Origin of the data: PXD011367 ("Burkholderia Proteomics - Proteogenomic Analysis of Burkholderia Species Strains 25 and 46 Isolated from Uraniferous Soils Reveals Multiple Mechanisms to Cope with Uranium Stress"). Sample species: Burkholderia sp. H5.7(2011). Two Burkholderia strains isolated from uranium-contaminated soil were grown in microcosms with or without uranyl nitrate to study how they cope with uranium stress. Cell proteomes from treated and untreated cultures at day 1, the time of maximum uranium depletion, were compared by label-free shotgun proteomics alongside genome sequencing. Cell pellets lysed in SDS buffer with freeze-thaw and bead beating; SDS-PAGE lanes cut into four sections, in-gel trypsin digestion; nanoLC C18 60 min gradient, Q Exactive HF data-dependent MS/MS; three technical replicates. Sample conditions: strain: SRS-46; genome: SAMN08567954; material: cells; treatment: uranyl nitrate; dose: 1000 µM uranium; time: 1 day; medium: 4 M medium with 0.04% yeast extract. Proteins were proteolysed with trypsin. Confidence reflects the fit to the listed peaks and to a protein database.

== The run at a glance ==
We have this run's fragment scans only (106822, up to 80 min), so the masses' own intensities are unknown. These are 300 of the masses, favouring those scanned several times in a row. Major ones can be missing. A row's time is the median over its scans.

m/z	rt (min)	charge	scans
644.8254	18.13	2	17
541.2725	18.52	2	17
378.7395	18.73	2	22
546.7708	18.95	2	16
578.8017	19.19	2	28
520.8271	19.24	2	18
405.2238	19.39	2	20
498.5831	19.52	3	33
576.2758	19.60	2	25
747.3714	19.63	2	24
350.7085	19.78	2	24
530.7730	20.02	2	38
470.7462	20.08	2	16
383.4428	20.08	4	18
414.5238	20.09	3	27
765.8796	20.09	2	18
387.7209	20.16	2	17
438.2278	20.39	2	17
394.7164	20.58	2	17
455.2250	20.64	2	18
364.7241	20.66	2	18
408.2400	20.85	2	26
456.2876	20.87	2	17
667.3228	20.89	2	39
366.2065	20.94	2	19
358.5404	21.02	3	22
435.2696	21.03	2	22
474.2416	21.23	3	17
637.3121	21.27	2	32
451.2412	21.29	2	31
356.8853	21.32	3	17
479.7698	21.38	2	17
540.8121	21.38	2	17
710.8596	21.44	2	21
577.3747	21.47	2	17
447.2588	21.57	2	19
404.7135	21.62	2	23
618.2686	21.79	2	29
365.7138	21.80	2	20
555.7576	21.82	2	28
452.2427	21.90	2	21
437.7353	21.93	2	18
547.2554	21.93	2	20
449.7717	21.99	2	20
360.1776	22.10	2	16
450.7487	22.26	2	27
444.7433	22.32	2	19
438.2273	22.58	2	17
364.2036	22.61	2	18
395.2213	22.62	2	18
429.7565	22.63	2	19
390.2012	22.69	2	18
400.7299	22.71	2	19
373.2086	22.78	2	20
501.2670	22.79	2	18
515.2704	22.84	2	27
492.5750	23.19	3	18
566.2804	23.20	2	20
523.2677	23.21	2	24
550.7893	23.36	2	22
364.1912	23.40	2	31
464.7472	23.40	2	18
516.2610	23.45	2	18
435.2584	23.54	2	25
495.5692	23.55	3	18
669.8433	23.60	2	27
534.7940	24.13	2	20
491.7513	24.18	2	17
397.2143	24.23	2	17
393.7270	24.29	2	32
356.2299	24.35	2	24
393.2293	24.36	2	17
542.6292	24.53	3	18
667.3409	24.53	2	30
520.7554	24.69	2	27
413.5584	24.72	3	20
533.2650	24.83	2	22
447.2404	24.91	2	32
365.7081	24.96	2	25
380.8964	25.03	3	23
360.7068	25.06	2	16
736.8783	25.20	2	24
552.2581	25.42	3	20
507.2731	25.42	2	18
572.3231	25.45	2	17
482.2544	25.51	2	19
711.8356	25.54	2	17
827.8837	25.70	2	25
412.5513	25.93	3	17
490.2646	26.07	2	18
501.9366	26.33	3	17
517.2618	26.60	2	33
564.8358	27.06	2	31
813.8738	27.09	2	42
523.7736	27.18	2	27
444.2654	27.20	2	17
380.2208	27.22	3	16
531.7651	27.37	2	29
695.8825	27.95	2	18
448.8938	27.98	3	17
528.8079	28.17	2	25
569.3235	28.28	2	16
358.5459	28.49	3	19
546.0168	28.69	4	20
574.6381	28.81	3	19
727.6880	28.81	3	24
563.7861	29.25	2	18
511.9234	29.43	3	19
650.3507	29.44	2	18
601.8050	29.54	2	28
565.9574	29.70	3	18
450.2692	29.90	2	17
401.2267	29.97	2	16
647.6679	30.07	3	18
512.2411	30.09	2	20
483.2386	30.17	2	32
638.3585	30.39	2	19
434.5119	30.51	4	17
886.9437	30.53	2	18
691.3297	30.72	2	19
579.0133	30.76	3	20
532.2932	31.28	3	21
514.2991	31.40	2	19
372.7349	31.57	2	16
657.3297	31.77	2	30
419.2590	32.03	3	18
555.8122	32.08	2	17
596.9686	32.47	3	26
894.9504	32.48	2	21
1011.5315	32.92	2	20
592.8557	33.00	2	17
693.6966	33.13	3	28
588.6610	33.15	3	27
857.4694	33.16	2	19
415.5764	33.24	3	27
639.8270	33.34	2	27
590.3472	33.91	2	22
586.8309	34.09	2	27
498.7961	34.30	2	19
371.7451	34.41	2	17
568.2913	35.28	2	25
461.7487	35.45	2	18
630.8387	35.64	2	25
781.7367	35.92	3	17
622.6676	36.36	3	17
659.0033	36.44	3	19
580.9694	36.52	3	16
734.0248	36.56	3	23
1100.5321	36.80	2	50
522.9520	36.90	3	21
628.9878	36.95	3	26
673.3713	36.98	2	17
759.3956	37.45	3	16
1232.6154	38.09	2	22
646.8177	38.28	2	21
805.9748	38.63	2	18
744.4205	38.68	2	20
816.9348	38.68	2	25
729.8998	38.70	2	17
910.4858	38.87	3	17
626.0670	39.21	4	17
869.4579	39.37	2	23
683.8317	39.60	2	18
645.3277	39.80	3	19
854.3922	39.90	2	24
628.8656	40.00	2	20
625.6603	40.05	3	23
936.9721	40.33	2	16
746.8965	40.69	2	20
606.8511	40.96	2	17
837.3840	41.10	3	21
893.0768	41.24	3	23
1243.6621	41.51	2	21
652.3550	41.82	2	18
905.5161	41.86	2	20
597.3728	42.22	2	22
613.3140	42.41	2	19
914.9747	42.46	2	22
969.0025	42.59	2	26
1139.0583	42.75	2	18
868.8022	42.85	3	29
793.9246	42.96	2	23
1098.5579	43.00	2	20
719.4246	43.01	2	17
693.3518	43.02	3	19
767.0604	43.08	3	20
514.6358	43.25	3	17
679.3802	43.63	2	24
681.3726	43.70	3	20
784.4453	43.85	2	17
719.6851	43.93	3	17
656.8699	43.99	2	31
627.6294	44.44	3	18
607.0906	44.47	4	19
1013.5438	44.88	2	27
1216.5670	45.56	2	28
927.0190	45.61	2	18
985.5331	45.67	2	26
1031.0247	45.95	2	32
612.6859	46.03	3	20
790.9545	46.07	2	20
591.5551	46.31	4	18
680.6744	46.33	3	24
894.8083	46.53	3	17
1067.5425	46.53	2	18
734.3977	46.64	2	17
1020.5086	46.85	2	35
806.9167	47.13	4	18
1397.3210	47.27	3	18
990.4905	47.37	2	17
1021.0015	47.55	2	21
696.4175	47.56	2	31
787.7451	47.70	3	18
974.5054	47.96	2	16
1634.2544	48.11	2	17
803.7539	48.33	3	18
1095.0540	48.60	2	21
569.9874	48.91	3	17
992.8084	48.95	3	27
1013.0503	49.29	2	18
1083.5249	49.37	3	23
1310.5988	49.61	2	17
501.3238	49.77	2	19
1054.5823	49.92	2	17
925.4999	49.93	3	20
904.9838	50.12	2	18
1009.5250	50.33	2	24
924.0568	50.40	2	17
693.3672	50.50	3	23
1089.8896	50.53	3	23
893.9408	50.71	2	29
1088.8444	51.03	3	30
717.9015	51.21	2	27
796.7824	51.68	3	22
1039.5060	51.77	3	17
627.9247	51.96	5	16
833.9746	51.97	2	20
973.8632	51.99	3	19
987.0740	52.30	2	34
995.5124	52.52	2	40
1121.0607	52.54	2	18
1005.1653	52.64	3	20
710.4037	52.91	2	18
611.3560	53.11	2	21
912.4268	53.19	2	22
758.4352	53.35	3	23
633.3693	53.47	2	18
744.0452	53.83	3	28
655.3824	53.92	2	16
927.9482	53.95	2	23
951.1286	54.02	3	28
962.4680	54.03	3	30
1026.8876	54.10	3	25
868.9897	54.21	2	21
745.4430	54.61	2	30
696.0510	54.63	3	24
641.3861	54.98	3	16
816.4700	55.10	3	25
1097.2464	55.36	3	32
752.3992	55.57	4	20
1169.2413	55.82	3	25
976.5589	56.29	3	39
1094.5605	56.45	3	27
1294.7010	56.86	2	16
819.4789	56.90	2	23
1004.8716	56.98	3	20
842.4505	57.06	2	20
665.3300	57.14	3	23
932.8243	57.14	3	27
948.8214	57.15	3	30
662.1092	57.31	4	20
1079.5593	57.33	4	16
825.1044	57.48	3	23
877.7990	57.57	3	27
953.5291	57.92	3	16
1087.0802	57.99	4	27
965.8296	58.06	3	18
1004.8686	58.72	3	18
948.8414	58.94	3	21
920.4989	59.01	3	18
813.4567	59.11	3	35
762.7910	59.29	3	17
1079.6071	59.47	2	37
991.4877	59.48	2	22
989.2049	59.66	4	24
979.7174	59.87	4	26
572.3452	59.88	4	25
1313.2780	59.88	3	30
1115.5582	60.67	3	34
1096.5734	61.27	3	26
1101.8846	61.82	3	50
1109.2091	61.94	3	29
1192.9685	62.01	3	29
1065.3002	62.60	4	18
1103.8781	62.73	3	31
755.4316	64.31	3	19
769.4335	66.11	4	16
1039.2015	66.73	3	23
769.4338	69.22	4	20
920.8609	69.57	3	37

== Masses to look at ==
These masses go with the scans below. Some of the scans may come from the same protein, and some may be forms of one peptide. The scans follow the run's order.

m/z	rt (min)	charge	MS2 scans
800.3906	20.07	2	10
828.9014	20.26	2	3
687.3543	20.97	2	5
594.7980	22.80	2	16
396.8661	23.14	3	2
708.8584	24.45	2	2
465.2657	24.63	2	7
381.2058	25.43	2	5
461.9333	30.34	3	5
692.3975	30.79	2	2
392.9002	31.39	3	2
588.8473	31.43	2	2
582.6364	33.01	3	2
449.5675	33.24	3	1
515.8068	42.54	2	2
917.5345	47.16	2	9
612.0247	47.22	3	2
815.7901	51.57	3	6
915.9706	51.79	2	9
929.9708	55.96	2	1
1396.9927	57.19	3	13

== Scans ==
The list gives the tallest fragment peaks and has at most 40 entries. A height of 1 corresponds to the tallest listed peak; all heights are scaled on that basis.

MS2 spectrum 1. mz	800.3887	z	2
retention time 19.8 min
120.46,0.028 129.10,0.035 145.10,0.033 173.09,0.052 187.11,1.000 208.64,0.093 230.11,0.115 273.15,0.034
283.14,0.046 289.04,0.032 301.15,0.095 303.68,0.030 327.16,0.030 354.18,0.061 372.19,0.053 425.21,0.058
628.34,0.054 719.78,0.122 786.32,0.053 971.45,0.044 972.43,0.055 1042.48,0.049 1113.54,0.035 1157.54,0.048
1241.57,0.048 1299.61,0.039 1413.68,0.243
Fragment matches:
* 187.11 = y2+ +PA
* 972.43 = y12+
* 1157.54 = y14+ +GK
* 173.09 = b2+ +TA
* 230.11 = b3+ +G
* 301.15 = b4+ +A
* 372.19 = b5+ +A
* 628.34 = b8+ +AGK
* 1299.61 = b17+
* 1413.68 = b18+ +N
* 283.14 = b4-H2O+
* 354.18 = b5-H2O+
* 425.21 = b6-H2O+
* 145.10 = a2+
* 273.15 = a4+
Proposed sequence: TAGAAAGKPTGGTGGSGNPA (confidence 90%)
From: Carboxypeptidase regulatory-like domain-containing protein (WT26_00845, A0A1B4PL26, Burkholderia cepacia)

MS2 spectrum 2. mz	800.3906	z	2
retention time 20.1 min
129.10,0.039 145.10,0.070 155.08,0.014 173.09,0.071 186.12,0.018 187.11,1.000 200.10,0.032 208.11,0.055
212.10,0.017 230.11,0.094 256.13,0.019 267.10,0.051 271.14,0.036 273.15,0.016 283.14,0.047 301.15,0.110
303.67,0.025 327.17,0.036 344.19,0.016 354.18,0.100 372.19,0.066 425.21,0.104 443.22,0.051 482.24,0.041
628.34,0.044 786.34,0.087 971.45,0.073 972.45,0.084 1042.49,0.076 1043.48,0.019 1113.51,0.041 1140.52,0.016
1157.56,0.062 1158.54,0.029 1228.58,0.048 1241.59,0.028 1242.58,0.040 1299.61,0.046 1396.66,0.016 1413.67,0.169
Same precursor as scan 1 and at about the same time. The peaks in common include scan 1's b4+, b5+, b8+, b17+, b18+, y2+, y12+ and y14+.
Fragment matches:
* 187.11 = y2+ +PA
* 972.45 = y12+
* 1157.56 = y14+ +GK
* 1228.58 = y15+ +A
* 173.09 = b2+ +TA
* 230.11 = b3+ +G
* 301.15 = b4+ +A
* 372.19 = b5+ +A
* 443.22 = b6+ +A
* 628.34 = b8+ +GK
* 1242.58 = b16+
* 1299.61 = b17+ +G
* 1413.67 = b18+ +N
* 1140.52 = y14-NH3+
* 155.08 = b2-H2O+
* 212.10 = b3-H2O+
* 283.14 = b4-H2O+
* 354.18 = b5-H2O+
* 425.21 = b6-H2O+
* 482.24 = b7-H2O+
* 1396.66 = b18-NH3+
* 145.10 = a2+
* 273.15 = a4+
* 344.19 = a5+
* 186.12 = int GK
* 200.10 = int AGA
* 256.13 = int PTG
* 271.14 = int AGAA
Proposed sequence: TAGAAAGKPTGGTGGSGNPA (confidence 90%)
From: Carboxypeptidase regulatory-like domain-containing protein (WT26_00845, A0A1B4PL26, Burkholderia cepacia)

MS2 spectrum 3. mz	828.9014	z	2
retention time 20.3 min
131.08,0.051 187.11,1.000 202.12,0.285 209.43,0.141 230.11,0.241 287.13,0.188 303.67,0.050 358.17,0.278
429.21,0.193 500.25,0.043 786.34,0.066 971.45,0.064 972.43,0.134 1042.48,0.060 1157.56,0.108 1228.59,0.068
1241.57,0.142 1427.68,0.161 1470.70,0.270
Fragment matches:
* 187.11 = y2+ +PA
* 972.43 = y12+
* 1157.56 = y14+ +GK
* 1228.59 = y15+ +A
* 1427.68 = y18+ +GAA
* 230.11 = b2+ +(+57.02)-TA
* 287.13 = b3+ +G
* 358.17 = b4+ +A
* 429.21 = b5+ +A
* 500.25 = b6+ +A
* 1470.70 = b18+
* 131.08 = a1+
* 202.12 = a2+
Proposed sequence: (+57.02)-TAGAAAGKPTGGTGGSGNPA (confidence 35%)
From: Carboxypeptidase regulatory-like domain-containing protein (WT26_00845, A0A1B4PL26, Burkholderia cepacia), if the peptide is right

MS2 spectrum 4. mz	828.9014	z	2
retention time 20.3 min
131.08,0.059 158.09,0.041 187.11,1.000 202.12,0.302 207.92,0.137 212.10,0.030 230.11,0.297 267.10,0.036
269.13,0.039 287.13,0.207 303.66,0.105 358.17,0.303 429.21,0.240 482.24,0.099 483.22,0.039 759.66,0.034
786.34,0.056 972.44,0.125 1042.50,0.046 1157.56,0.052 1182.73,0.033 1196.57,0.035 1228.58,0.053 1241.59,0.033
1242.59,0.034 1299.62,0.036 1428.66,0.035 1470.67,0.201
Fragment matches:
* 187.11 = y2+ +PA
* 972.44 = y12+
* 1157.56 = y14+ +GK
* 1228.58 = y15+ +A
* 230.11 = b2+ +(+57.02)-TA
* 287.13 = b3+ +G
* 358.17 = b4+ +A
* 429.21 = b5+ +A
* 1299.62 = b16+
* 1470.67 = b18+ +GN
* 212.10 = b2-H2O+
* 269.13 = b3-H2O+
* 482.24 = b6-H2O+
* 131.08 = a1+
* 202.12 = a2+
Proposed sequence: (+57.02)-TAGAAAGKPTGGTGGSGNPA (confidence 35%)
From: Carboxypeptidase regulatory-like domain-containing protein (WT26_00845, A0A1B4PL26, Burkholderia cepacia), if the peptide is right

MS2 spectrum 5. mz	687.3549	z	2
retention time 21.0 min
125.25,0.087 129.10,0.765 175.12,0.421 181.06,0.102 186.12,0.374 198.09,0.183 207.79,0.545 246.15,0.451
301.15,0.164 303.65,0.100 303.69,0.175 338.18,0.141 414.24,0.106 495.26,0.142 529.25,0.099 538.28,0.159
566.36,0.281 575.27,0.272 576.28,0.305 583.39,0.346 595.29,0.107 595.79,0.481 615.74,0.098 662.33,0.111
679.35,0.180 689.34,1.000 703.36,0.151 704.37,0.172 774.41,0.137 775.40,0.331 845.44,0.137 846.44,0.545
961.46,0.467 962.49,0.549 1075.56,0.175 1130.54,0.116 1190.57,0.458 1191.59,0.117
Fragment matches:
* 175.12 = y1+ +R
* 246.15 = y2+ +A
* 575.27 = y5+ +AEE
* 703.36 = y6+ +K
* 774.41 = y7+ +A
* 845.44 = y8+ +A
* 186.12 = b2+ +GK
* 301.15 = b3+ +D
* 414.24 = b4+ +L
* 529.25 = b5+ +D
Proposed sequence: GKDLDAAKAEEAR (confidence 99%)
From: ATP synthase epsilon chain (atpC, A0A081V8Q5, Burkholderia cepacia)

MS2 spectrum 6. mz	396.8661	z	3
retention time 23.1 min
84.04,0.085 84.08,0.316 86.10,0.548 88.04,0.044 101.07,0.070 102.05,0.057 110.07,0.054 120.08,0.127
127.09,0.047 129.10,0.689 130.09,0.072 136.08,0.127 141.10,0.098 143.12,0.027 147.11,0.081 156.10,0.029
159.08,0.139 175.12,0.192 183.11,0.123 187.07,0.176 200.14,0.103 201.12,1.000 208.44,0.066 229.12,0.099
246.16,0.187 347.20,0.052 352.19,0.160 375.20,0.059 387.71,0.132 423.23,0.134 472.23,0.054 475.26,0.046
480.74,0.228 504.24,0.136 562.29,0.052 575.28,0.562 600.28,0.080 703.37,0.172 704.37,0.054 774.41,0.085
Compared with scan 5, the neutral mass is about 185.12 Da lighter. Shared peaks include scan 5's y1+, y2+, y5+, y6+ and y7+. Shifted by that mass: that scan's b4+ to 229.12 (b2+ here).
Fragment matches:
* 175.12 = y1+ +R
* 246.16 = y2+ +A
* 375.20 = y3+ +E
* 504.24 = y4+ +E
* 575.28 = y5+ +A
* 703.37 = y6+ +K
* 352.19 = y6++
* 774.41 = y7+ +A
* 387.71 = y7++
* 423.23 = y8++ +A
* 480.74 = y9++ +D
* 229.12 = b2+ +DL
* 88.04 = a1+
* 201.12 = a2+
* 159.08 = int DA-CO
* 187.07 = int DA
* 200.14 = int AK
* 84.04 = immonium E-H2O
* 84.08 = immonium K-NH3
* 86.10 = immonium L/I
* 102.05 = immonium E
Proposed sequence: DLDAAKAEEAR (confidence 99%)
From: ATP synthase epsilon chain (atpC, A0A081V8Q5, Burkholderia cepacia)

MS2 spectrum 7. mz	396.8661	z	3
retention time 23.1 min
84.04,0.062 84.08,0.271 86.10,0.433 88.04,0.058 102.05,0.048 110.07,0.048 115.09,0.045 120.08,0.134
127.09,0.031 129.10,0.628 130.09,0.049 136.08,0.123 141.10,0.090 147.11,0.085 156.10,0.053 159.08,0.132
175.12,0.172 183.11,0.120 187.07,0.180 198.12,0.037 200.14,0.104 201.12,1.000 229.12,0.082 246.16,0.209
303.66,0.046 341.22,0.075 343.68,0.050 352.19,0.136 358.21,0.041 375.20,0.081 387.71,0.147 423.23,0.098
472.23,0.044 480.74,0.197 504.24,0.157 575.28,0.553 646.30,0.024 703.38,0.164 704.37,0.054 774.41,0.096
Same precursor as scan 6 and at about the same time. Shared peaks include scan 6's y4+, y5+, y6+, y6++, y7+, y7++, y8++ and y9++.
Fragment matches:
* 175.12 = y1+ +R
* 246.16 = y2+ +A
* 375.20 = y3+ +E
* 504.24 = y4+ +E
* 575.28 = y5+ +A
* 703.38 = y6+ +K
* 352.19 = y6++
* 774.41 = y7+ +A
* 387.71 = y7++
* 423.23 = y8++ +A
* 480.74 = y9++ +D
* 229.12 = b2+ +DL
* 343.68 = y6-NH3++
* 472.23 = y9-NH3++
* 88.04 = a1+
* 201.12 = a2+
* 159.08 = int DA-CO
* 187.07 = int DA
* 200.14 = int AK
* 84.04 = immonium E-H2O
* 84.08 = immonium K-NH3
* 86.10 = immonium L/I
* 102.05 = immonium E
Proposed sequence: DLDAAKAEEAR (confidence 99%)
From: ATP synthase epsilon chain (atpC, A0A081V8Q5, Burkholderia cepacia)

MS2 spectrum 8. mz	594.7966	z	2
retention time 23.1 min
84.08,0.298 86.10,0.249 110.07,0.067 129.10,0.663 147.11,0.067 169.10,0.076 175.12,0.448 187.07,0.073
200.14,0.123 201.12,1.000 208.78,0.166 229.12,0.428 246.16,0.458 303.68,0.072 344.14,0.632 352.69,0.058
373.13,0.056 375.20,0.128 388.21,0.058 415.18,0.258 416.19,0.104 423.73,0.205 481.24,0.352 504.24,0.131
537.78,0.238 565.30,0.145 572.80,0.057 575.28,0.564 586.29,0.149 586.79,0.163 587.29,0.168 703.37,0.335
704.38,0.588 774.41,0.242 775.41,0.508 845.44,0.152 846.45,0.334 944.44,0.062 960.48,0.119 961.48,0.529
The same neutral mass as scan 6, in a different charge state and at about the same time. The peaks in common include that scan's b2+, y1+, y2+, y3+, y4+, y5+, y6+ and y7+.
Fragment matches:
* 175.12 = y1+ +R
* 246.16 = y2+ +A
* 375.20 = y3+ +E
* 504.24 = y4+ +E
* 575.28 = y5+ +A
* 703.37 = y6+ +K
* 774.41 = y7+ +A
* 845.44 = y8+ +A
* 960.48 = y9+ +D
* 229.12 = b2+ +DL
* 344.14 = b3+ +D
* 415.18 = b4+ +A
* 201.12 = a2+
* 187.07 = int DA
* 200.14 = int AK
* 84.08 = immonium K-NH3
* 86.10 = immonium L/I
Proposed sequence: DLDAAKAEEAR (confidence 99%)
From: ATP synthase epsilon chain (atpC, A0A081V8Q5, Burkholderia cepacia)

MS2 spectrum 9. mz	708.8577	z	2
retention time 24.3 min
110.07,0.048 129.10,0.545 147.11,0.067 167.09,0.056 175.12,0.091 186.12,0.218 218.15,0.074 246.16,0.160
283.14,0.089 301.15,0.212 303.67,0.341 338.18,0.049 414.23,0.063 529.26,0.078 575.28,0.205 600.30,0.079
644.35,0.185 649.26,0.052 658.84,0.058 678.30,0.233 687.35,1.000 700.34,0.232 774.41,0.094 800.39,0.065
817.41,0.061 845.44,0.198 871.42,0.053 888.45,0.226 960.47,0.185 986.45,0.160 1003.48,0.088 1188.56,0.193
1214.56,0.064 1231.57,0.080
Compared with scan 5, the neutral mass is about 43.01 Da heavier. Shared peaks include that scan's b2+, b3+, b4+, b5+, y1+, y2+ and y5+. Moved by the same mass: that scan's y7+ to 817.41, y8+ to 888.45.
Fragment matches:
* 175.12 = y1+ +R
* 246.16 = y2+ +A
* 575.28 = y5+ +AEE
* 817.41 = y7+ +AK(+43.01)
* 888.45 = y8+ +A
* 1003.48 = y9+ +D
* 1231.57 = y11+ +DL
* 186.12 = b2+ +GK
* 301.15 = b3+ +D
* 414.23 = b4+ +L
* 529.26 = b5+ +D
* 600.30 = b6+ +A
* 800.39 = y7-NH3+
* 871.42 = y8-NH3+
* 986.45 = y9-NH3+
* 1214.56 = y11-NH3+
* 283.14 = b3-H2O+
* 700.34 = p-NH3++
Proposed sequence: GKDLDAAK(+43.01)AEEAR (confidence 85%)
From: ATP synthase epsilon chain (atpC, A0A081V8Q5, Burkholderia cepacia)

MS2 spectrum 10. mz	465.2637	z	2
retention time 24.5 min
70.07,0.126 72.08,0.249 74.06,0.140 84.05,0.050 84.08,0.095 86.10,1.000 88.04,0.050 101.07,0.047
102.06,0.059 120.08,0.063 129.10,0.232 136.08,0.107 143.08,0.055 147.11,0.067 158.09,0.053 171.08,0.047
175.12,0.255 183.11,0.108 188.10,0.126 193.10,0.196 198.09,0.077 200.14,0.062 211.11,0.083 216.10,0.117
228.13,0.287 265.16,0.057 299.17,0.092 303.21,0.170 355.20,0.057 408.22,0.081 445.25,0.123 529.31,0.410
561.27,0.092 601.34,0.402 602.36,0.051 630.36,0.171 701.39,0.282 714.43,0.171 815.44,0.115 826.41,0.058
Fragment matches:
* 175.12 = y1+ +R
* 445.25 = y4+ +GVN
* 601.34 = y6+ +GV
* 714.43 = y7+ +I
* 216.10 = b2+ +NT
* 158.09 = y1-NH3+
* 198.09 = b2-H2O+
* 188.10 = a2+
* 72.08 = immonium V
* 74.06 = immonium T
* 86.10 = immonium L/I
Proposed sequence: NTIGVGVNR (confidence 80%)
From: L-threonine 3-dehydrogenase (tdh, A0AAU8V0E6, Burkholderia ubonensis), if the peptide is right

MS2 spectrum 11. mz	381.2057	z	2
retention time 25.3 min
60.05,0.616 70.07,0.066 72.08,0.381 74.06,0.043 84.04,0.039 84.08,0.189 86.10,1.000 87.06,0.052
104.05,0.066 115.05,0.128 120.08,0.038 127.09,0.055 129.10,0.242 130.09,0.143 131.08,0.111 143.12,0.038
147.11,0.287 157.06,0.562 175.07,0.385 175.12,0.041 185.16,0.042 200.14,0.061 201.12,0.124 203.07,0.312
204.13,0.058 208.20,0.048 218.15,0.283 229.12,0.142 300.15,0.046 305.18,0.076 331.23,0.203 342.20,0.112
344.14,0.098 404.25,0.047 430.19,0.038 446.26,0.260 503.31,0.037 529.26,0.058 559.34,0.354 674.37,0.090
Fragment matches:
* 147.11 = y1+ +K
* 218.15 = y2+ +A
* 331.23 = y3+ +L
* 446.26 = y4+ +D
* 559.34 = y5+ +L
* 674.37 = y6+ +D
* 203.07 = b2+ +SD
* 129.10 = y1-H2O+
* 130.09 = y1-NH3+
* 200.14 = y2-H2O+
* 201.12 = y2-NH3+
* 60.05 = a1+
* 175.07 = a2+
* 229.12 = int DL
* 300.15 = int DLA
* 342.20 = int LDL
* 344.14 = int DLD
* 84.08 = immonium K-NH3
* 86.10 = immonium L/I
Proposed sequence: SDLDLAK (confidence 70%); or SDIDLAK (confidence 30%)
From: ATP synthase epsilon chain (atpC, A0A081V8Q5, Burkholderia cepacia)

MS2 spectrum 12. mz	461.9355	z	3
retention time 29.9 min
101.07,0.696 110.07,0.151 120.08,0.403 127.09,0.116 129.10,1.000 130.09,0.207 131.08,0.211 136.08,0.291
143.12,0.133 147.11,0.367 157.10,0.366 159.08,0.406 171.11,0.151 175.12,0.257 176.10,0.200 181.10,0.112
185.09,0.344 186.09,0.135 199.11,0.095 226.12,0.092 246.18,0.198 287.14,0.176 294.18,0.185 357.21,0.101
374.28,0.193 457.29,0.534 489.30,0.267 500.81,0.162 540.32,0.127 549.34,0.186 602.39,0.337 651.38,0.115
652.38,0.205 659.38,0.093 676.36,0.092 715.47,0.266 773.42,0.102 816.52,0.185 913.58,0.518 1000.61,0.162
Fragment matches:
* 147.11 = y1+ +K
* 246.18 = y2+ +V
* 374.28 = y3+ +K
* 489.30 = y4+ +D
* 602.39 = y5+ +L
* 715.47 = y6+ +L
* 816.52 = y7+ +T
* 913.58 = y8+ +P
* 457.29 = y8++
* 1000.61 = y9+ +S
* 500.81 = y9++
* 549.34 = y10++ +P
* 159.08 = b2+ +TG
* 287.14 = b3+ +Q
* 129.10 = y1-H2O+
* 130.09 = y1-NH3+
* 131.08 = a2+
* 157.10 = int PS-CO
* 171.11 = int PT-CO
* 181.10 = int PT-H2O
* 185.09 = int PS
* 186.09 = int GQ
* 199.11 = int PT
* 226.12 = int QP
* 357.21 = int LDK
* 101.07 = immonium Q
Proposed sequence: TGQPSPTLLDKVK (confidence 99%)
From: Carboxypeptidase regulatory-like domain-containing protein (WT26_00845, A0A1B4PL26, Burkholderia cepacia)

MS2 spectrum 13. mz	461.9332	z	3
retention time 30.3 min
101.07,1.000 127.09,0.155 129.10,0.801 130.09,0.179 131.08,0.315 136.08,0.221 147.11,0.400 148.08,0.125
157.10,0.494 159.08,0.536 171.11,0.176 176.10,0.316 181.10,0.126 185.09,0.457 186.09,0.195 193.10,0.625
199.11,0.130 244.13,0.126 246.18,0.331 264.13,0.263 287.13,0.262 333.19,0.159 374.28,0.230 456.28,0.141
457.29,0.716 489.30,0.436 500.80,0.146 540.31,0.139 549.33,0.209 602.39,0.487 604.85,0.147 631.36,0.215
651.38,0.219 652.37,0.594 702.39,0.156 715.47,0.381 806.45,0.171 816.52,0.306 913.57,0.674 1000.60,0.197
Same precursor as scan 12 and at about the same time. The peaks in common include scan 12's y5+, y6+, y7+, y8+, y8++, y9+, y9++ and y10++.
Fragment matches:
* 147.11 = y1+ +K
* 246.18 = y2+ +V
* 374.28 = y3+ +K
* 489.30 = y4+ +D
* 602.39 = y5+ +L
* 715.47 = y6+ +L
* 816.52 = y7+ +T
* 913.57 = y8+ +P
* 457.29 = y8++
* 1000.60 = y9+ +S
* 500.80 = y9++
* 549.33 = y10++ +P
* 159.08 = b2+ +TG
* 287.13 = b3+ +Q
* 129.10 = y1-H2O+
* 130.09 = y1-NH3+
* 604.85 = y11-NH3++
* 131.08 = a2+
* 157.10 = int PS-CO
* 171.11 = int PT-CO
* 181.10 = int PT-H2O
* 185.09 = int PS
* 186.09 = int GQ
* 199.11 = int PT
* 244.13 = int DK
* 456.28 = int LDKV
* 101.07 = immonium Q
Proposed sequence: TGQPSPTLLDKVK (confidence 99%)
From: Carboxypeptidase regulatory-like domain-containing protein (WT26_00845, A0A1B4PL26, Burkholderia cepacia)

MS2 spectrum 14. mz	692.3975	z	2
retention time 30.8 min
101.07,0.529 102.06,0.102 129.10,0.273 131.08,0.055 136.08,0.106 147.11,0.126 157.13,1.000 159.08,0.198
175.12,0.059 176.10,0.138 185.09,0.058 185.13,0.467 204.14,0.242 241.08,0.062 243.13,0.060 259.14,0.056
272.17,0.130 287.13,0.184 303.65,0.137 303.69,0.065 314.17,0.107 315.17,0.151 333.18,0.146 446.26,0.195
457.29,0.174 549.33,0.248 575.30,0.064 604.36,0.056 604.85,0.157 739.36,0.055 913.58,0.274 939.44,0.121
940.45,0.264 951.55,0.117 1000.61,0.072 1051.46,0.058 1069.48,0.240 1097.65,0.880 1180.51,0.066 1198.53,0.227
Same neutral mass as scan 13, at another charge and at about the same time. The peaks in common include scan 13's b2+, b3+, y1+, y8+, y8++, y9+ and y10++.
Fragment matches:
* 147.11 = y1+ +K
* 913.58 = y8+
* 457.29 = y8++
* 1000.61 = y9+ +S
* 1097.65 = y10+ +P
* 549.33 = y10++
* 159.08 = b2+ +TG
* 287.13 = b3+ +Q
* 129.10 = y1-H2O+
* 604.36 = y11-H2O++
* 604.85 = y11-NH3++
* 131.08 = a2+
* 259.14 = a3+
* 101.07 = immonium Q
Proposed sequence: TGQPSPTLLDKVK (confidence 90%)
From: Carboxypeptidase regulatory-like domain-containing protein (WT26_00845, A0A1B4PL26, Burkholderia cepacia)
Further peaks fit a co-eluting peptide: ALEESNYELEGK, 2+, precursor 691.33. Ions: b2+ 185.13, y2+ 204.14, b3+ 314.17, y3+ 333.18, y4+ 446.26, y8+ 939.44

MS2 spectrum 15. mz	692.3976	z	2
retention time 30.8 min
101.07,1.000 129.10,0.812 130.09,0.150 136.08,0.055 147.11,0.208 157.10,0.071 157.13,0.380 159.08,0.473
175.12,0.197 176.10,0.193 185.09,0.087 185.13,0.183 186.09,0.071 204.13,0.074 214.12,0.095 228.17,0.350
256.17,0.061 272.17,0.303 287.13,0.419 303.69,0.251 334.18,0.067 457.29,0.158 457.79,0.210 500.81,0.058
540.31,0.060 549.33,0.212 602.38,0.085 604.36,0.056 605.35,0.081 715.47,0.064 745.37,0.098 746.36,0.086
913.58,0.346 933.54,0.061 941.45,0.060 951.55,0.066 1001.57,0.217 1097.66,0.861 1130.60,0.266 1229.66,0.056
The same precursor as scan 14 and at about the same time. Shared peaks include scan 14's b2+, b3+, y1+, y8+, y8++, y10+ and y10++.
Fragment matches:
* 147.11 = y1+ +K
* 602.38 = y5+
* 715.47 = y6+ +L
* 913.58 = y8+ +PT
* 457.29 = y8++
* 500.81 = y9++ +S
* 1097.66 = y10+ +P
* 549.33 = y10++
* 159.08 = b2+ +TG
* 287.13 = b3+ +Q
* 129.10 = y1-H2O+
* 130.09 = y1-NH3+
* 228.17 = y2-H2O+
* 604.36 = y11-H2O++
* 101.07 = immonium Q
Proposed sequence: TGQPSPTLLDKVK (confidence 99%)
From: Carboxypeptidase regulatory-like domain-containing protein (WT26_00845, A0A1B4PL26, Burkholderia cepacia)

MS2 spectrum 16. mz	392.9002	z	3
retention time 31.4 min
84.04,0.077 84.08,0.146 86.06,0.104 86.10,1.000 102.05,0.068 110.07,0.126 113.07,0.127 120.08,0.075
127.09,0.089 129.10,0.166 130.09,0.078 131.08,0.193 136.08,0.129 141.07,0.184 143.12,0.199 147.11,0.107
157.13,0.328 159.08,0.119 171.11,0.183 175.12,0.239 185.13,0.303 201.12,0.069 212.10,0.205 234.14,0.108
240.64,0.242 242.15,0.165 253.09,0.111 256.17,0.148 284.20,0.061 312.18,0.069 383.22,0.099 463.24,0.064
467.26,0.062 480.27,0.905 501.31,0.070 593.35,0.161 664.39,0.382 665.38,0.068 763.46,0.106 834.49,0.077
Fragment matches:
* 175.12 = y1+ +R
* 312.18 = y2+ +H
* 383.22 = y3+ +A
* 480.27 = y4+ +P
* 240.64 = y4++
* 593.35 = y5+ +L
* 664.39 = y6+ +A
* 763.46 = y7+ +V
* 834.49 = y8+ +A
* 159.08 = b2+ +GT
* 463.24 = y4-NH3+
* 141.07 = b2-H2O+
* 212.10 = b3-H2O+
* 131.08 = a2+
* 143.12 = int AV-CO
* 157.13 = int AL-CO
* 171.11 = int AV
* 185.13 = int AL
* 242.15 = int AVA
* 256.17 = int ALA
* 284.20 = int LAV
* 86.10 = immonium L/I
* 110.07 = immonium H
Proposed sequence: GTALAVALPAHR (confidence 99%)
From: Glycerol-3-phosphate ABC transporter ATP-binding protein (WK57_01840, A0AA40R9Y1, Burkholderia ubonensis)

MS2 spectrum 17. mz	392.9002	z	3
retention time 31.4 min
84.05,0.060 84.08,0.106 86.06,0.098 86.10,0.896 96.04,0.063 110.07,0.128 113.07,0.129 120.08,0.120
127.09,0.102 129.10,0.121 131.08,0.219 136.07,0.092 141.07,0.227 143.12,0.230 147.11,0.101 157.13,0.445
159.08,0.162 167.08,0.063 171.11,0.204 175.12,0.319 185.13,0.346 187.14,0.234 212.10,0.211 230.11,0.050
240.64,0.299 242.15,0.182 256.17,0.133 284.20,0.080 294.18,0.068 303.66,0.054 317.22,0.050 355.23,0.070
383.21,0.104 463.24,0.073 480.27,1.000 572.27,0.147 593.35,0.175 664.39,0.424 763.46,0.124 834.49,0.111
The same precursor as scan 16 and at about the same time. Shared peaks include that scan's y1+, y3+, y4+, y4++, y5+, y6+, y7+ and y8+.
Fragment matches:
* 175.12 = y1+ +R
* 383.21 = y3+ +AH
* 480.27 = y4+ +P
* 240.64 = y4++
* 593.35 = y5+ +L
* 664.39 = y6+ +A
* 763.46 = y7+ +V
* 834.49 = y8+ +A
* 159.08 = b2+ +GT
* 230.11 = b3+ +A
* 463.24 = y4-NH3+
* 141.07 = b2-H2O+
* 212.10 = b3-H2O+
* 131.08 = a2+
* 143.12 = int AV-CO
* 157.13 = int AL-CO
* 171.11 = int AV
* 185.13 = int AL
* 242.15 = int AVA
* 256.17 = int ALA
* 284.20 = int LAV
* 355.23 = int ALAV
* 86.10 = immonium L/I
* 110.07 = immonium H
Proposed sequence: GTALAVALPAHR (confidence 99%)
From: Glycerol-3-phosphate ABC transporter ATP-binding protein (WK57_01840, A0AA40R9Y1, Burkholderia ubonensis)

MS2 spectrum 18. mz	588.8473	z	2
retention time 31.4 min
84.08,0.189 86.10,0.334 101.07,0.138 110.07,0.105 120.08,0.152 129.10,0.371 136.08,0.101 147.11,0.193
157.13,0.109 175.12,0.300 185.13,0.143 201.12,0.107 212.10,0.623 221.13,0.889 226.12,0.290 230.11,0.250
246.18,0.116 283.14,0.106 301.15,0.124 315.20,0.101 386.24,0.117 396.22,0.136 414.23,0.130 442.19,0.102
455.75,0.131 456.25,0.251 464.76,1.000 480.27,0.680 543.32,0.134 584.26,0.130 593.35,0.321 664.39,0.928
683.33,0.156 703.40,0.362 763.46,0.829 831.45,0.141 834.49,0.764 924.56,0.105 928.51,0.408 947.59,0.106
Same neutral mass as scan 16, in a different charge state and at about the same time. The peaks in common include that scan's y1+, y4+, y5+, y6+, y7+ and y8+.
Fragment matches:
* 175.12 = y1+ +R
* 480.27 = y4+ +PAH
* 593.35 = y5+ +L
* 664.39 = y6+ +A
* 763.46 = y7+ +V
* 834.49 = y8+ +A
* 947.59 = y9+ +L
* 230.11 = b3+ +GTA
* 414.23 = b5+ +LA
* 212.10 = b3-H2O+
* 396.22 = b5-H2O+
* 386.24 = a5+
* 157.13 = int AL-CO
* 185.13 = int AL
* 86.10 = immonium L/I
* 110.07 = immonium H
Proposed sequence: GTALAVALPAHR (confidence 99%)
From: Glycerol-3-phosphate ABC transporter ATP-binding protein (WK57_01840, A0AA40R9Y1, Burkholderia ubonensis)

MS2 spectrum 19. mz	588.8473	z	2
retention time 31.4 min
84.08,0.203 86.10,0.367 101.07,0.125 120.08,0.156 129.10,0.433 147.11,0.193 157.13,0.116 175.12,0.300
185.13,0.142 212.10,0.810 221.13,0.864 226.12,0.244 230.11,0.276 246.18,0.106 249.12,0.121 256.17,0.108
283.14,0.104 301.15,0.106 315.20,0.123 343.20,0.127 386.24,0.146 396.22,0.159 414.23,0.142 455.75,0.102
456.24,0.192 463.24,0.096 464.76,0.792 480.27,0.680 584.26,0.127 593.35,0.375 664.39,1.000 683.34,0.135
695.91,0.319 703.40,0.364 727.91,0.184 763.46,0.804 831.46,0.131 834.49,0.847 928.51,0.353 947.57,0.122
The same precursor as scan 18 and at about the same time. The peaks in common include scan 18's b5+, y1+, y4+, y5+, y6+, y7+, y8+ and y9+.
Fragment matches:
* 175.12 = y1+ +R
* 480.27 = y4+ +PAH
* 593.35 = y5+ +L
* 664.39 = y6+ +A
* 763.46 = y7+ +V
* 834.49 = y8+ +A
* 947.57 = y9+ +L
* 230.11 = b3+ +GTA
* 343.20 = b4+ +L
* 414.23 = b5+ +A
* 463.24 = y4-NH3+
* 212.10 = b3-H2O+
* 396.22 = b5-H2O+
* 315.20 = a4+
* 386.24 = a5+
* 157.13 = int AL-CO
* 185.13 = int AL
* 256.17 = int ALA
* 86.10 = immonium L/I
Proposed sequence: GTALAVALPAHR (confidence 99%)
From: Glycerol-3-phosphate ABC transporter ATP-binding protein (WK57_01840, A0AA40R9Y1, Burkholderia ubonensis)

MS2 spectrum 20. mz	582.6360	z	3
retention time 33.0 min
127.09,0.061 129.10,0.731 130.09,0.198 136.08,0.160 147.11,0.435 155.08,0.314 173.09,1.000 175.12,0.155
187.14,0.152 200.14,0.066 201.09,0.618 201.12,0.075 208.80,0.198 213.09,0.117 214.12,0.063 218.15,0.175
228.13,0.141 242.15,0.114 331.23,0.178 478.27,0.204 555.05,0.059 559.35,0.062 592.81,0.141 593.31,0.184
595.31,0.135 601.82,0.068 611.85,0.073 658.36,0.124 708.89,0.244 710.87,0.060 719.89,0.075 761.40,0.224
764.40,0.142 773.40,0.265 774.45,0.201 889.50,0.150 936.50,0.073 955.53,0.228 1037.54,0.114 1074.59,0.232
Fragment matches:
* 147.11 = y1+ +K
* 218.15 = y2+ +A
* 331.23 = y3+ +L
* 559.35 = y5+ +LD
* 761.40 = y7+ +SD
* 889.50 = y8+ +K
* 601.82 = y11++ +QNA
* 658.36 = y12++ +L
* 708.89 = y13++ +T
* 773.40 = y14++ +E
* 201.09 = b2+ +AE
* 129.10 = y1-H2O+
* 130.09 = y1-NH3+
* 200.14 = y2-H2O+
* 201.12 = y2-NH3+
* 592.81 = y11-H2O++
* 593.31 = y11-NH3++
* 764.40 = y14-H2O++
* 173.09 = a2+
* 242.15 = int LQ
Proposed sequence: AEETLQNAKSDLDLAK (confidence 70%); or AEETLQNAKSDIDLAK (confidence 30%)
From: ATP synthase epsilon chain (atpC, A0A081V8Q5, Burkholderia cepacia)

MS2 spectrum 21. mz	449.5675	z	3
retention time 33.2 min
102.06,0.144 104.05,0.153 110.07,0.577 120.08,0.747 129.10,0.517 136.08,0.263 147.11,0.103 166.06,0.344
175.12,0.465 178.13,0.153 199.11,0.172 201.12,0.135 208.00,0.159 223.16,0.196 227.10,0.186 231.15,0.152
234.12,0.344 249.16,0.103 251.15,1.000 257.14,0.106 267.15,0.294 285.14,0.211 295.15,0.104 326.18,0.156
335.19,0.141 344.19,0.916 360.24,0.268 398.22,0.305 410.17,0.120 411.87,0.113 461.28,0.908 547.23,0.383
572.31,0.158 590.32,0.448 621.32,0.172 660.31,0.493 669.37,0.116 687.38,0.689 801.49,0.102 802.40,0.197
Fragment matches:
* 175.12 = y1+ +R
* 360.24 = y3+ +GK
* 461.28 = y4+ +T
* 231.15 = y4++
* 590.32 = y5+ +E
* 687.38 = y6+ +P
* 344.19 = y6++
* 802.40 = y7+ +D
* 411.87 = y10+++ +HFF
* 251.15 = b2+ +LH
* 398.22 = b3+ +F
* 660.31 = b5+ +FD
* 572.31 = y5-H2O+
* 669.37 = y6-H2O+
* 335.19 = y6-H2O++
* 223.16 = a2+
* 199.11 = int PE-CO
* 227.10 = int PE
* 257.14 = int HF-CO
* 267.15 = int FF-CO
* 285.14 = int HF
* 295.15 = int FF
* 410.17 = int FFD
* 547.23 = int HFFD
* 102.06 = immonium E
* 110.07 = immonium H
* 120.08 = immonium F
Proposed sequence: LHFFDPETGKR (confidence 99%)
From: Glycerol-3-phosphate ABC transporter ATP-binding protein (WK57_01840, A0AA40R9Y1, Burkholderia ubonensis)

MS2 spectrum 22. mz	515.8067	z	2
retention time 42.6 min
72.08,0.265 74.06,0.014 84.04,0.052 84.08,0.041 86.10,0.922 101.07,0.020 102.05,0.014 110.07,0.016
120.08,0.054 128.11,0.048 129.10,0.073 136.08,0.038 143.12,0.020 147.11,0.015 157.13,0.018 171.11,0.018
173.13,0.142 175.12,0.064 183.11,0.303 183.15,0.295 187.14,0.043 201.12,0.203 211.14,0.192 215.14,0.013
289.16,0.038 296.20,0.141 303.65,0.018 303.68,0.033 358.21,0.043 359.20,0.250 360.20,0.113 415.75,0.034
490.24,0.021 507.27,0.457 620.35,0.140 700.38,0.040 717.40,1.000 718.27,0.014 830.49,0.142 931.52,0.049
Fragment matches:
* 175.12 = y1+ +R
* 289.16 = y2+ +N
* 620.35 = y5+ +AFL
* 717.40 = y6+ +P
* 359.20 = y6++
* 830.49 = y7+ +L
* 415.75 = y7++
* 201.12 = b2+ +SI
* 700.38 = y6-NH3+
* 183.11 = b2-H2O+
* 296.20 = b3-H2O+
* 173.13 = a2+
* 183.15 = int LP-CO
* 211.14 = int LP
* 86.10 = immonium L/I
* 120.08 = immonium F
Proposed sequence: SILPAFLNR (confidence 98%)
From: P-type DNA transfer ATPase VirB11 (E3D37_42460, A0AAX2RB72, Burkholderia cepacia)

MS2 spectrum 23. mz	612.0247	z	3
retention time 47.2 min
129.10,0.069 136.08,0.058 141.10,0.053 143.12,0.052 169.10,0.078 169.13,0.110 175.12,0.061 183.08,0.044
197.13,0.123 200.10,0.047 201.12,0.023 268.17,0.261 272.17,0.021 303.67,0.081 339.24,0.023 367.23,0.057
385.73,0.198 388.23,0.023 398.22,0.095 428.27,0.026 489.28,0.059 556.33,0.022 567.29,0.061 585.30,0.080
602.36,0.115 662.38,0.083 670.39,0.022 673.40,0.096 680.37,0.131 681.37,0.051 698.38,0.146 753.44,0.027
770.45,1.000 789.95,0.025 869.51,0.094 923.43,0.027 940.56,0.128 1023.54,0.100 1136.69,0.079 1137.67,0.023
Fragment matches:
* 175.12 = y1+ +R
* 388.23 = y3+ +VN
* 489.28 = y4+ +T
* 602.36 = y5+ +L
* 673.40 = y6+ +A
* 770.45 = y7+ +P
* 385.73 = y7++
* 869.51 = y8+ +V
* 200.10 = b2+ +QA
* 183.08 = b2-NH3+
* 141.10 = int PA-CO
* 169.10 = int PA
* 169.13 = int PV-CO
* 197.13 = int PV
* 201.12 = int VT
* 268.17 = int GIP
* 367.23 = int GIPV
Proposed sequence: QAAVAGGIPVTVPALTVNR (confidence 90%)
From: Acetyl-CoA acetyltransferase (WJ35_21195, A0A1B4LK76, Burkholderia ubonensis)

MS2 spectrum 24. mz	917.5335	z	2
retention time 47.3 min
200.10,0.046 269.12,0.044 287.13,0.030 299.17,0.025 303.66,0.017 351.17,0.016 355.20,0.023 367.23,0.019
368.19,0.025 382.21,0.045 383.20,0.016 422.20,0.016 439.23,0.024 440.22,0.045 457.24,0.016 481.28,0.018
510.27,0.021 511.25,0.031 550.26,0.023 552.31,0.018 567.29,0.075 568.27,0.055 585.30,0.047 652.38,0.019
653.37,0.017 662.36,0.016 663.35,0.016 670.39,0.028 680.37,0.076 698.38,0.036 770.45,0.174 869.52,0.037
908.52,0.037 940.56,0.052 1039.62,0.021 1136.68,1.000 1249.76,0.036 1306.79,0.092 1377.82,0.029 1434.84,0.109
The same neutral mass as scan 23, at another charge and at about the same time. Recurring here: that scan's b2+, y7+ and y8+.
Fragment matches:
* 770.45 = y7+
* 869.52 = y8+ +V
* 200.10 = b2+ +QA
* 908.52 = p-H2O++
Proposed sequence: QAAVAGGIPVTVPALTVNR (confidence 60%)
From: Acetyl-CoA acetyltransferase (WJ35_21195, A0A1B4LK76, Burkholderia ubonensis), if the peptide is right

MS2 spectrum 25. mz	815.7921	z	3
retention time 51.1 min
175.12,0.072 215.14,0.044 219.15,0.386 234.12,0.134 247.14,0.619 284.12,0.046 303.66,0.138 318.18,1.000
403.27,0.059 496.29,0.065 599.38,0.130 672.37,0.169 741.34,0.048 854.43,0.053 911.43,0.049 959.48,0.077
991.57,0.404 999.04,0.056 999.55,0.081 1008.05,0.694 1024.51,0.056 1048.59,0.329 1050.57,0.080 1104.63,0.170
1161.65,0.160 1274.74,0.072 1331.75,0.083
Fragment matches:
* 175.12 = y1+ +R
* 599.38 = y5+
* 991.57 = y9+
* 496.29 = y9++
* 1274.74 = y12+ +GIL
* 1008.05 = y19++
* 247.14 = b2+ +FV
* 318.18 = b3+ +A
* 999.04 = y19-H2O++
* 999.55 = y19-NH3++
* 854.43 = b8-H2O+
* 219.15 = a2+
* 215.14 = int IT
Proposed sequence: FVALPGE(+57.02)TGELGILPGHTPLITR (confidence 15%); or FVALPGETGE(+57.02)LGILPGHTPLITR (confidence 10%); or FVALPGETGELGILPGH(+57.02)TPLITR (confidence 5%)
From: ATP synthase epsilon chain (atpC, A0A081V8Q5, Burkholderia cepacia), if the peptide is right

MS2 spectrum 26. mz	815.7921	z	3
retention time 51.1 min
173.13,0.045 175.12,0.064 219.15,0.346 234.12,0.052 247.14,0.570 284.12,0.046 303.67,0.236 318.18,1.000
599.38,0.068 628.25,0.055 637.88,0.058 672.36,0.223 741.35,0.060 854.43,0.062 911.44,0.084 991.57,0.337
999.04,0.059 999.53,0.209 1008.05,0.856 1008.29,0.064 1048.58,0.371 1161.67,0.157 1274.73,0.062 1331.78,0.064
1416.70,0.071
Fragment matches:
* 175.12 = y1+ +R
* 599.38 = y5+
* 1048.58 = y9+
* 1161.67 = y10+ +L
* 637.88 = y11++ +I
* 1331.78 = y12+ +G
* 1008.05 = y19++
* 247.14 = b2+ +FV
* 318.18 = b3+ +A
* 999.04 = y19-H2O++
* 999.53 = y19-NH3++
* 854.43 = b9-H2O+
* 219.15 = a2+
* 284.12 = int PGE
Proposed sequence: FVALPGETGELGILPGH(+57.02)TPLITR (confidence 35%)
From: ATP synthase epsilon chain (atpC, A0A081V8Q5, Burkholderia cepacia), if the peptide is right

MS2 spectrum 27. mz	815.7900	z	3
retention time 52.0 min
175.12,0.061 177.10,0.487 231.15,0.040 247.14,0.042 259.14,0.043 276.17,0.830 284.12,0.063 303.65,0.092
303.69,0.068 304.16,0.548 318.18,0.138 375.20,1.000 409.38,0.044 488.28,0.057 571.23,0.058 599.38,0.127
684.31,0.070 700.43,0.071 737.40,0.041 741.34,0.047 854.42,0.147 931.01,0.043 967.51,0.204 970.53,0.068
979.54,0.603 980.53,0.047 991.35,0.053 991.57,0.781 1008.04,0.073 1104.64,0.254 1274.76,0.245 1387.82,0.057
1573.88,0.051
Fragment matches:
* 175.12 = y1+ +R
* 276.17 = y2+ +T
* 599.38 = y5+ +PLI
* 700.43 = y6+ +T
* 991.57 = y9+ +PGH
* 1104.64 = y10+ +L
* 1274.76 = y12+ +GI
* 1387.82 = y13+ +L
* 1573.88 = y15+ +GE
* 931.01 = y18++ +GET
* 979.54 = y19++ +P
* 304.16 = b2+ +(+57.02)-FV
* 375.20 = b3+ +A
* 488.28 = b4+ +L
* 259.14 = y2-NH3+
* 970.53 = y19-H2O++
* 177.10 = a1+
* 284.12 = int PGE
* 571.23 = int PGETGE
Proposed sequence: (+57.02)-FVALPGETGELGILPGHTPLITR (confidence 70%)
From: ATP synthase epsilon chain (atpC, A0A081V8Q5, Burkholderia cepacia), if the peptide is right

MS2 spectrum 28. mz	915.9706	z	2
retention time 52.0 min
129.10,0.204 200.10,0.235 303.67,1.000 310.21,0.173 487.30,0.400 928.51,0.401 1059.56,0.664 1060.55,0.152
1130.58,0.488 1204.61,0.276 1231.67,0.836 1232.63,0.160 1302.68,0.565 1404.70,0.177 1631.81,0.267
Fragment matches:
* 487.30 = y4+
* 928.51 = y8+
* 1059.56 = y9+ +M
* 1130.58 = y10+ +A
* 1231.67 = y11+ +T
* 1302.68 = y12+ +A
* 1631.81 = y15+ +SEL
* 200.10 = b2+ +AQ
Proposed sequence: AQSELATAMAQLEAIQR (confidence 90%)
From: ATP synthase epsilon chain (atpC, A0A081V8Q5, Burkholderia cepacia)

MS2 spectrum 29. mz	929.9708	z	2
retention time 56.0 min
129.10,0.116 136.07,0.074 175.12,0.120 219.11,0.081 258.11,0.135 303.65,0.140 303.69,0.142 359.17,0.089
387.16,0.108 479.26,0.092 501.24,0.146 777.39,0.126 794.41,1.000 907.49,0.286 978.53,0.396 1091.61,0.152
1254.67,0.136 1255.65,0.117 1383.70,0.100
Fragment matches:
* 479.26 = y4+
* 794.41 = y7+ +PAF
* 907.49 = y8+ +I
* 978.53 = y9+ +A
* 1091.61 = y10+ +L
* 1254.67 = y11+ +Y
* 1383.70 = y12+ +E
* 258.11 = b3+ +EGA
* 129.10 = y1-H2O+
* 777.39 = y7-NH3+
* 387.16 = b4-H2O+
* 219.11 = int AF
* 501.24 = int PAFNA
* 136.07 = immonium Y
Proposed sequence: EGAFAEYLAIPAFNAFK (confidence 90%)
From: L-threonine 3-dehydrogenase (tdh, A0AAU8V0E6, Burkholderia ubonensis)

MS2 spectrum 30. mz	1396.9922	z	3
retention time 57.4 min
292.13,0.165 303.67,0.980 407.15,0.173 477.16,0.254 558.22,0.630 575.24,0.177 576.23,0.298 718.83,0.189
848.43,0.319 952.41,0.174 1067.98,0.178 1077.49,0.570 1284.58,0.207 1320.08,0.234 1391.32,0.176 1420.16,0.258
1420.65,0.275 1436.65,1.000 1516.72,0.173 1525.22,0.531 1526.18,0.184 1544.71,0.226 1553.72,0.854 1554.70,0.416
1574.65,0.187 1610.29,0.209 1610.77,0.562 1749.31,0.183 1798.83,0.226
Fragment matches: none made
Proposed sequence: none found

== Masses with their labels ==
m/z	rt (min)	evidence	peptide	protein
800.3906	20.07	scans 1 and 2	TAGAAAGKPTGGTGGSGNPA	Carboxypeptidase regulatory-like domain-containing protein (A0A1B4PL26)
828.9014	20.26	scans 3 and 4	(+57.02)-TAGAAAGKPTGGTGGSGNPA (only a guess)	Carboxypeptidase regulatory-like domain-containing protein (A0A1B4PL26), if the peptide is right
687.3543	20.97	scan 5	GKDLDAAKAEEAR	atpC
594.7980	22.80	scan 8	DLDAAKAEEAR	atpC
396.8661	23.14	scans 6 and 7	DLDAAKAEEAR	atpC
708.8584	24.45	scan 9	GKDLDAAK(+43.01)AEEAR	atpC
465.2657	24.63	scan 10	NTIGVGVNR (uncertain)	tdh, if the peptide is right
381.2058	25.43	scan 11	SDLDLAK (I or L uncertain)	atpC
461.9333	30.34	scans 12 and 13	TGQPSPTLLDKVK	Carboxypeptidase regulatory-like domain-containing protein (A0A1B4PL26)
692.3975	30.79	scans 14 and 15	TGQPSPTLLDKVK	Carboxypeptidase regulatory-like domain-containing protein (A0A1B4PL26)
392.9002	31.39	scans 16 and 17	GTALAVALPAHR	Glycerol-3-phosphate ABC transporter ATP-binding protein (A0AA40R9Y1)
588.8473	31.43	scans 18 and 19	GTALAVALPAHR	Glycerol-3-phosphate ABC transporter ATP-binding protein (A0AA40R9Y1)
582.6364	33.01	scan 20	AEETLQNAKSDLDLAK (I or L uncertain)	atpC
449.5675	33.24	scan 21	LHFFDPETGKR	Glycerol-3-phosphate ABC transporter ATP-binding protein (A0AA40R9Y1)
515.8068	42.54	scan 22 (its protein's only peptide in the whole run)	SILPAFLNR	P-type DNA transfer ATPase VirB11 (A0AAX2RB72) (rests on one peptide)
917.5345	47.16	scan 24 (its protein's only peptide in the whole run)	QAAVAGGIPVTVPALTVNR (uncertain)	Acetyl-CoA acetyltransferase (A0A1B4LK76), if the peptide is right (rests on one peptide)
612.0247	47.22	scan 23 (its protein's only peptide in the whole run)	QAAVAGGIPVTVPALTVNR	Acetyl-CoA acetyltransferase (A0A1B4LK76) (rests on one peptide)
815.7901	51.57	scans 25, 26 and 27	(+57.02)-FVALPGETGELGILPGHTPLITR (uncertain)	atpC, if the peptide is right
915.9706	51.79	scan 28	AQSELATAMAQLEAIQR	atpC
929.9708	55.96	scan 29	EGAFAEYLAIPAFNAFK	tdh
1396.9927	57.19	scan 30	unknown	-

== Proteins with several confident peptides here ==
- Scans 1, 2, 12, 13, 14 and 15: 2 peptides of Carboxypeptidase regulatory-like domain-containing protein (WT26_00845, A0A1B4PL26, Burkholderia cepacia). These scans cover residues 208-240 of its 240 residues. Scans 3 and 4 may belong here too.
- Scans 5, 6, 7, 8, 9, 11, 20 and 28: 5 peptides of ATP synthase epsilon chain (atpC, A0A081V8Q5, Burkholderia cepacia). These scans cover residues 86-98 and 101-133 of its 141 residues. Scans 25, 26 and 27 may belong here too.
- Scans 16, 17, 18, 19 and 21: 2 peptides of Glycerol-3-phosphate ABC transporter ATP-binding protein (WK57_01840, A0AA40R9Y1, Burkholderia ubonensis). These scans cover residues 337-359 of its 361 residues.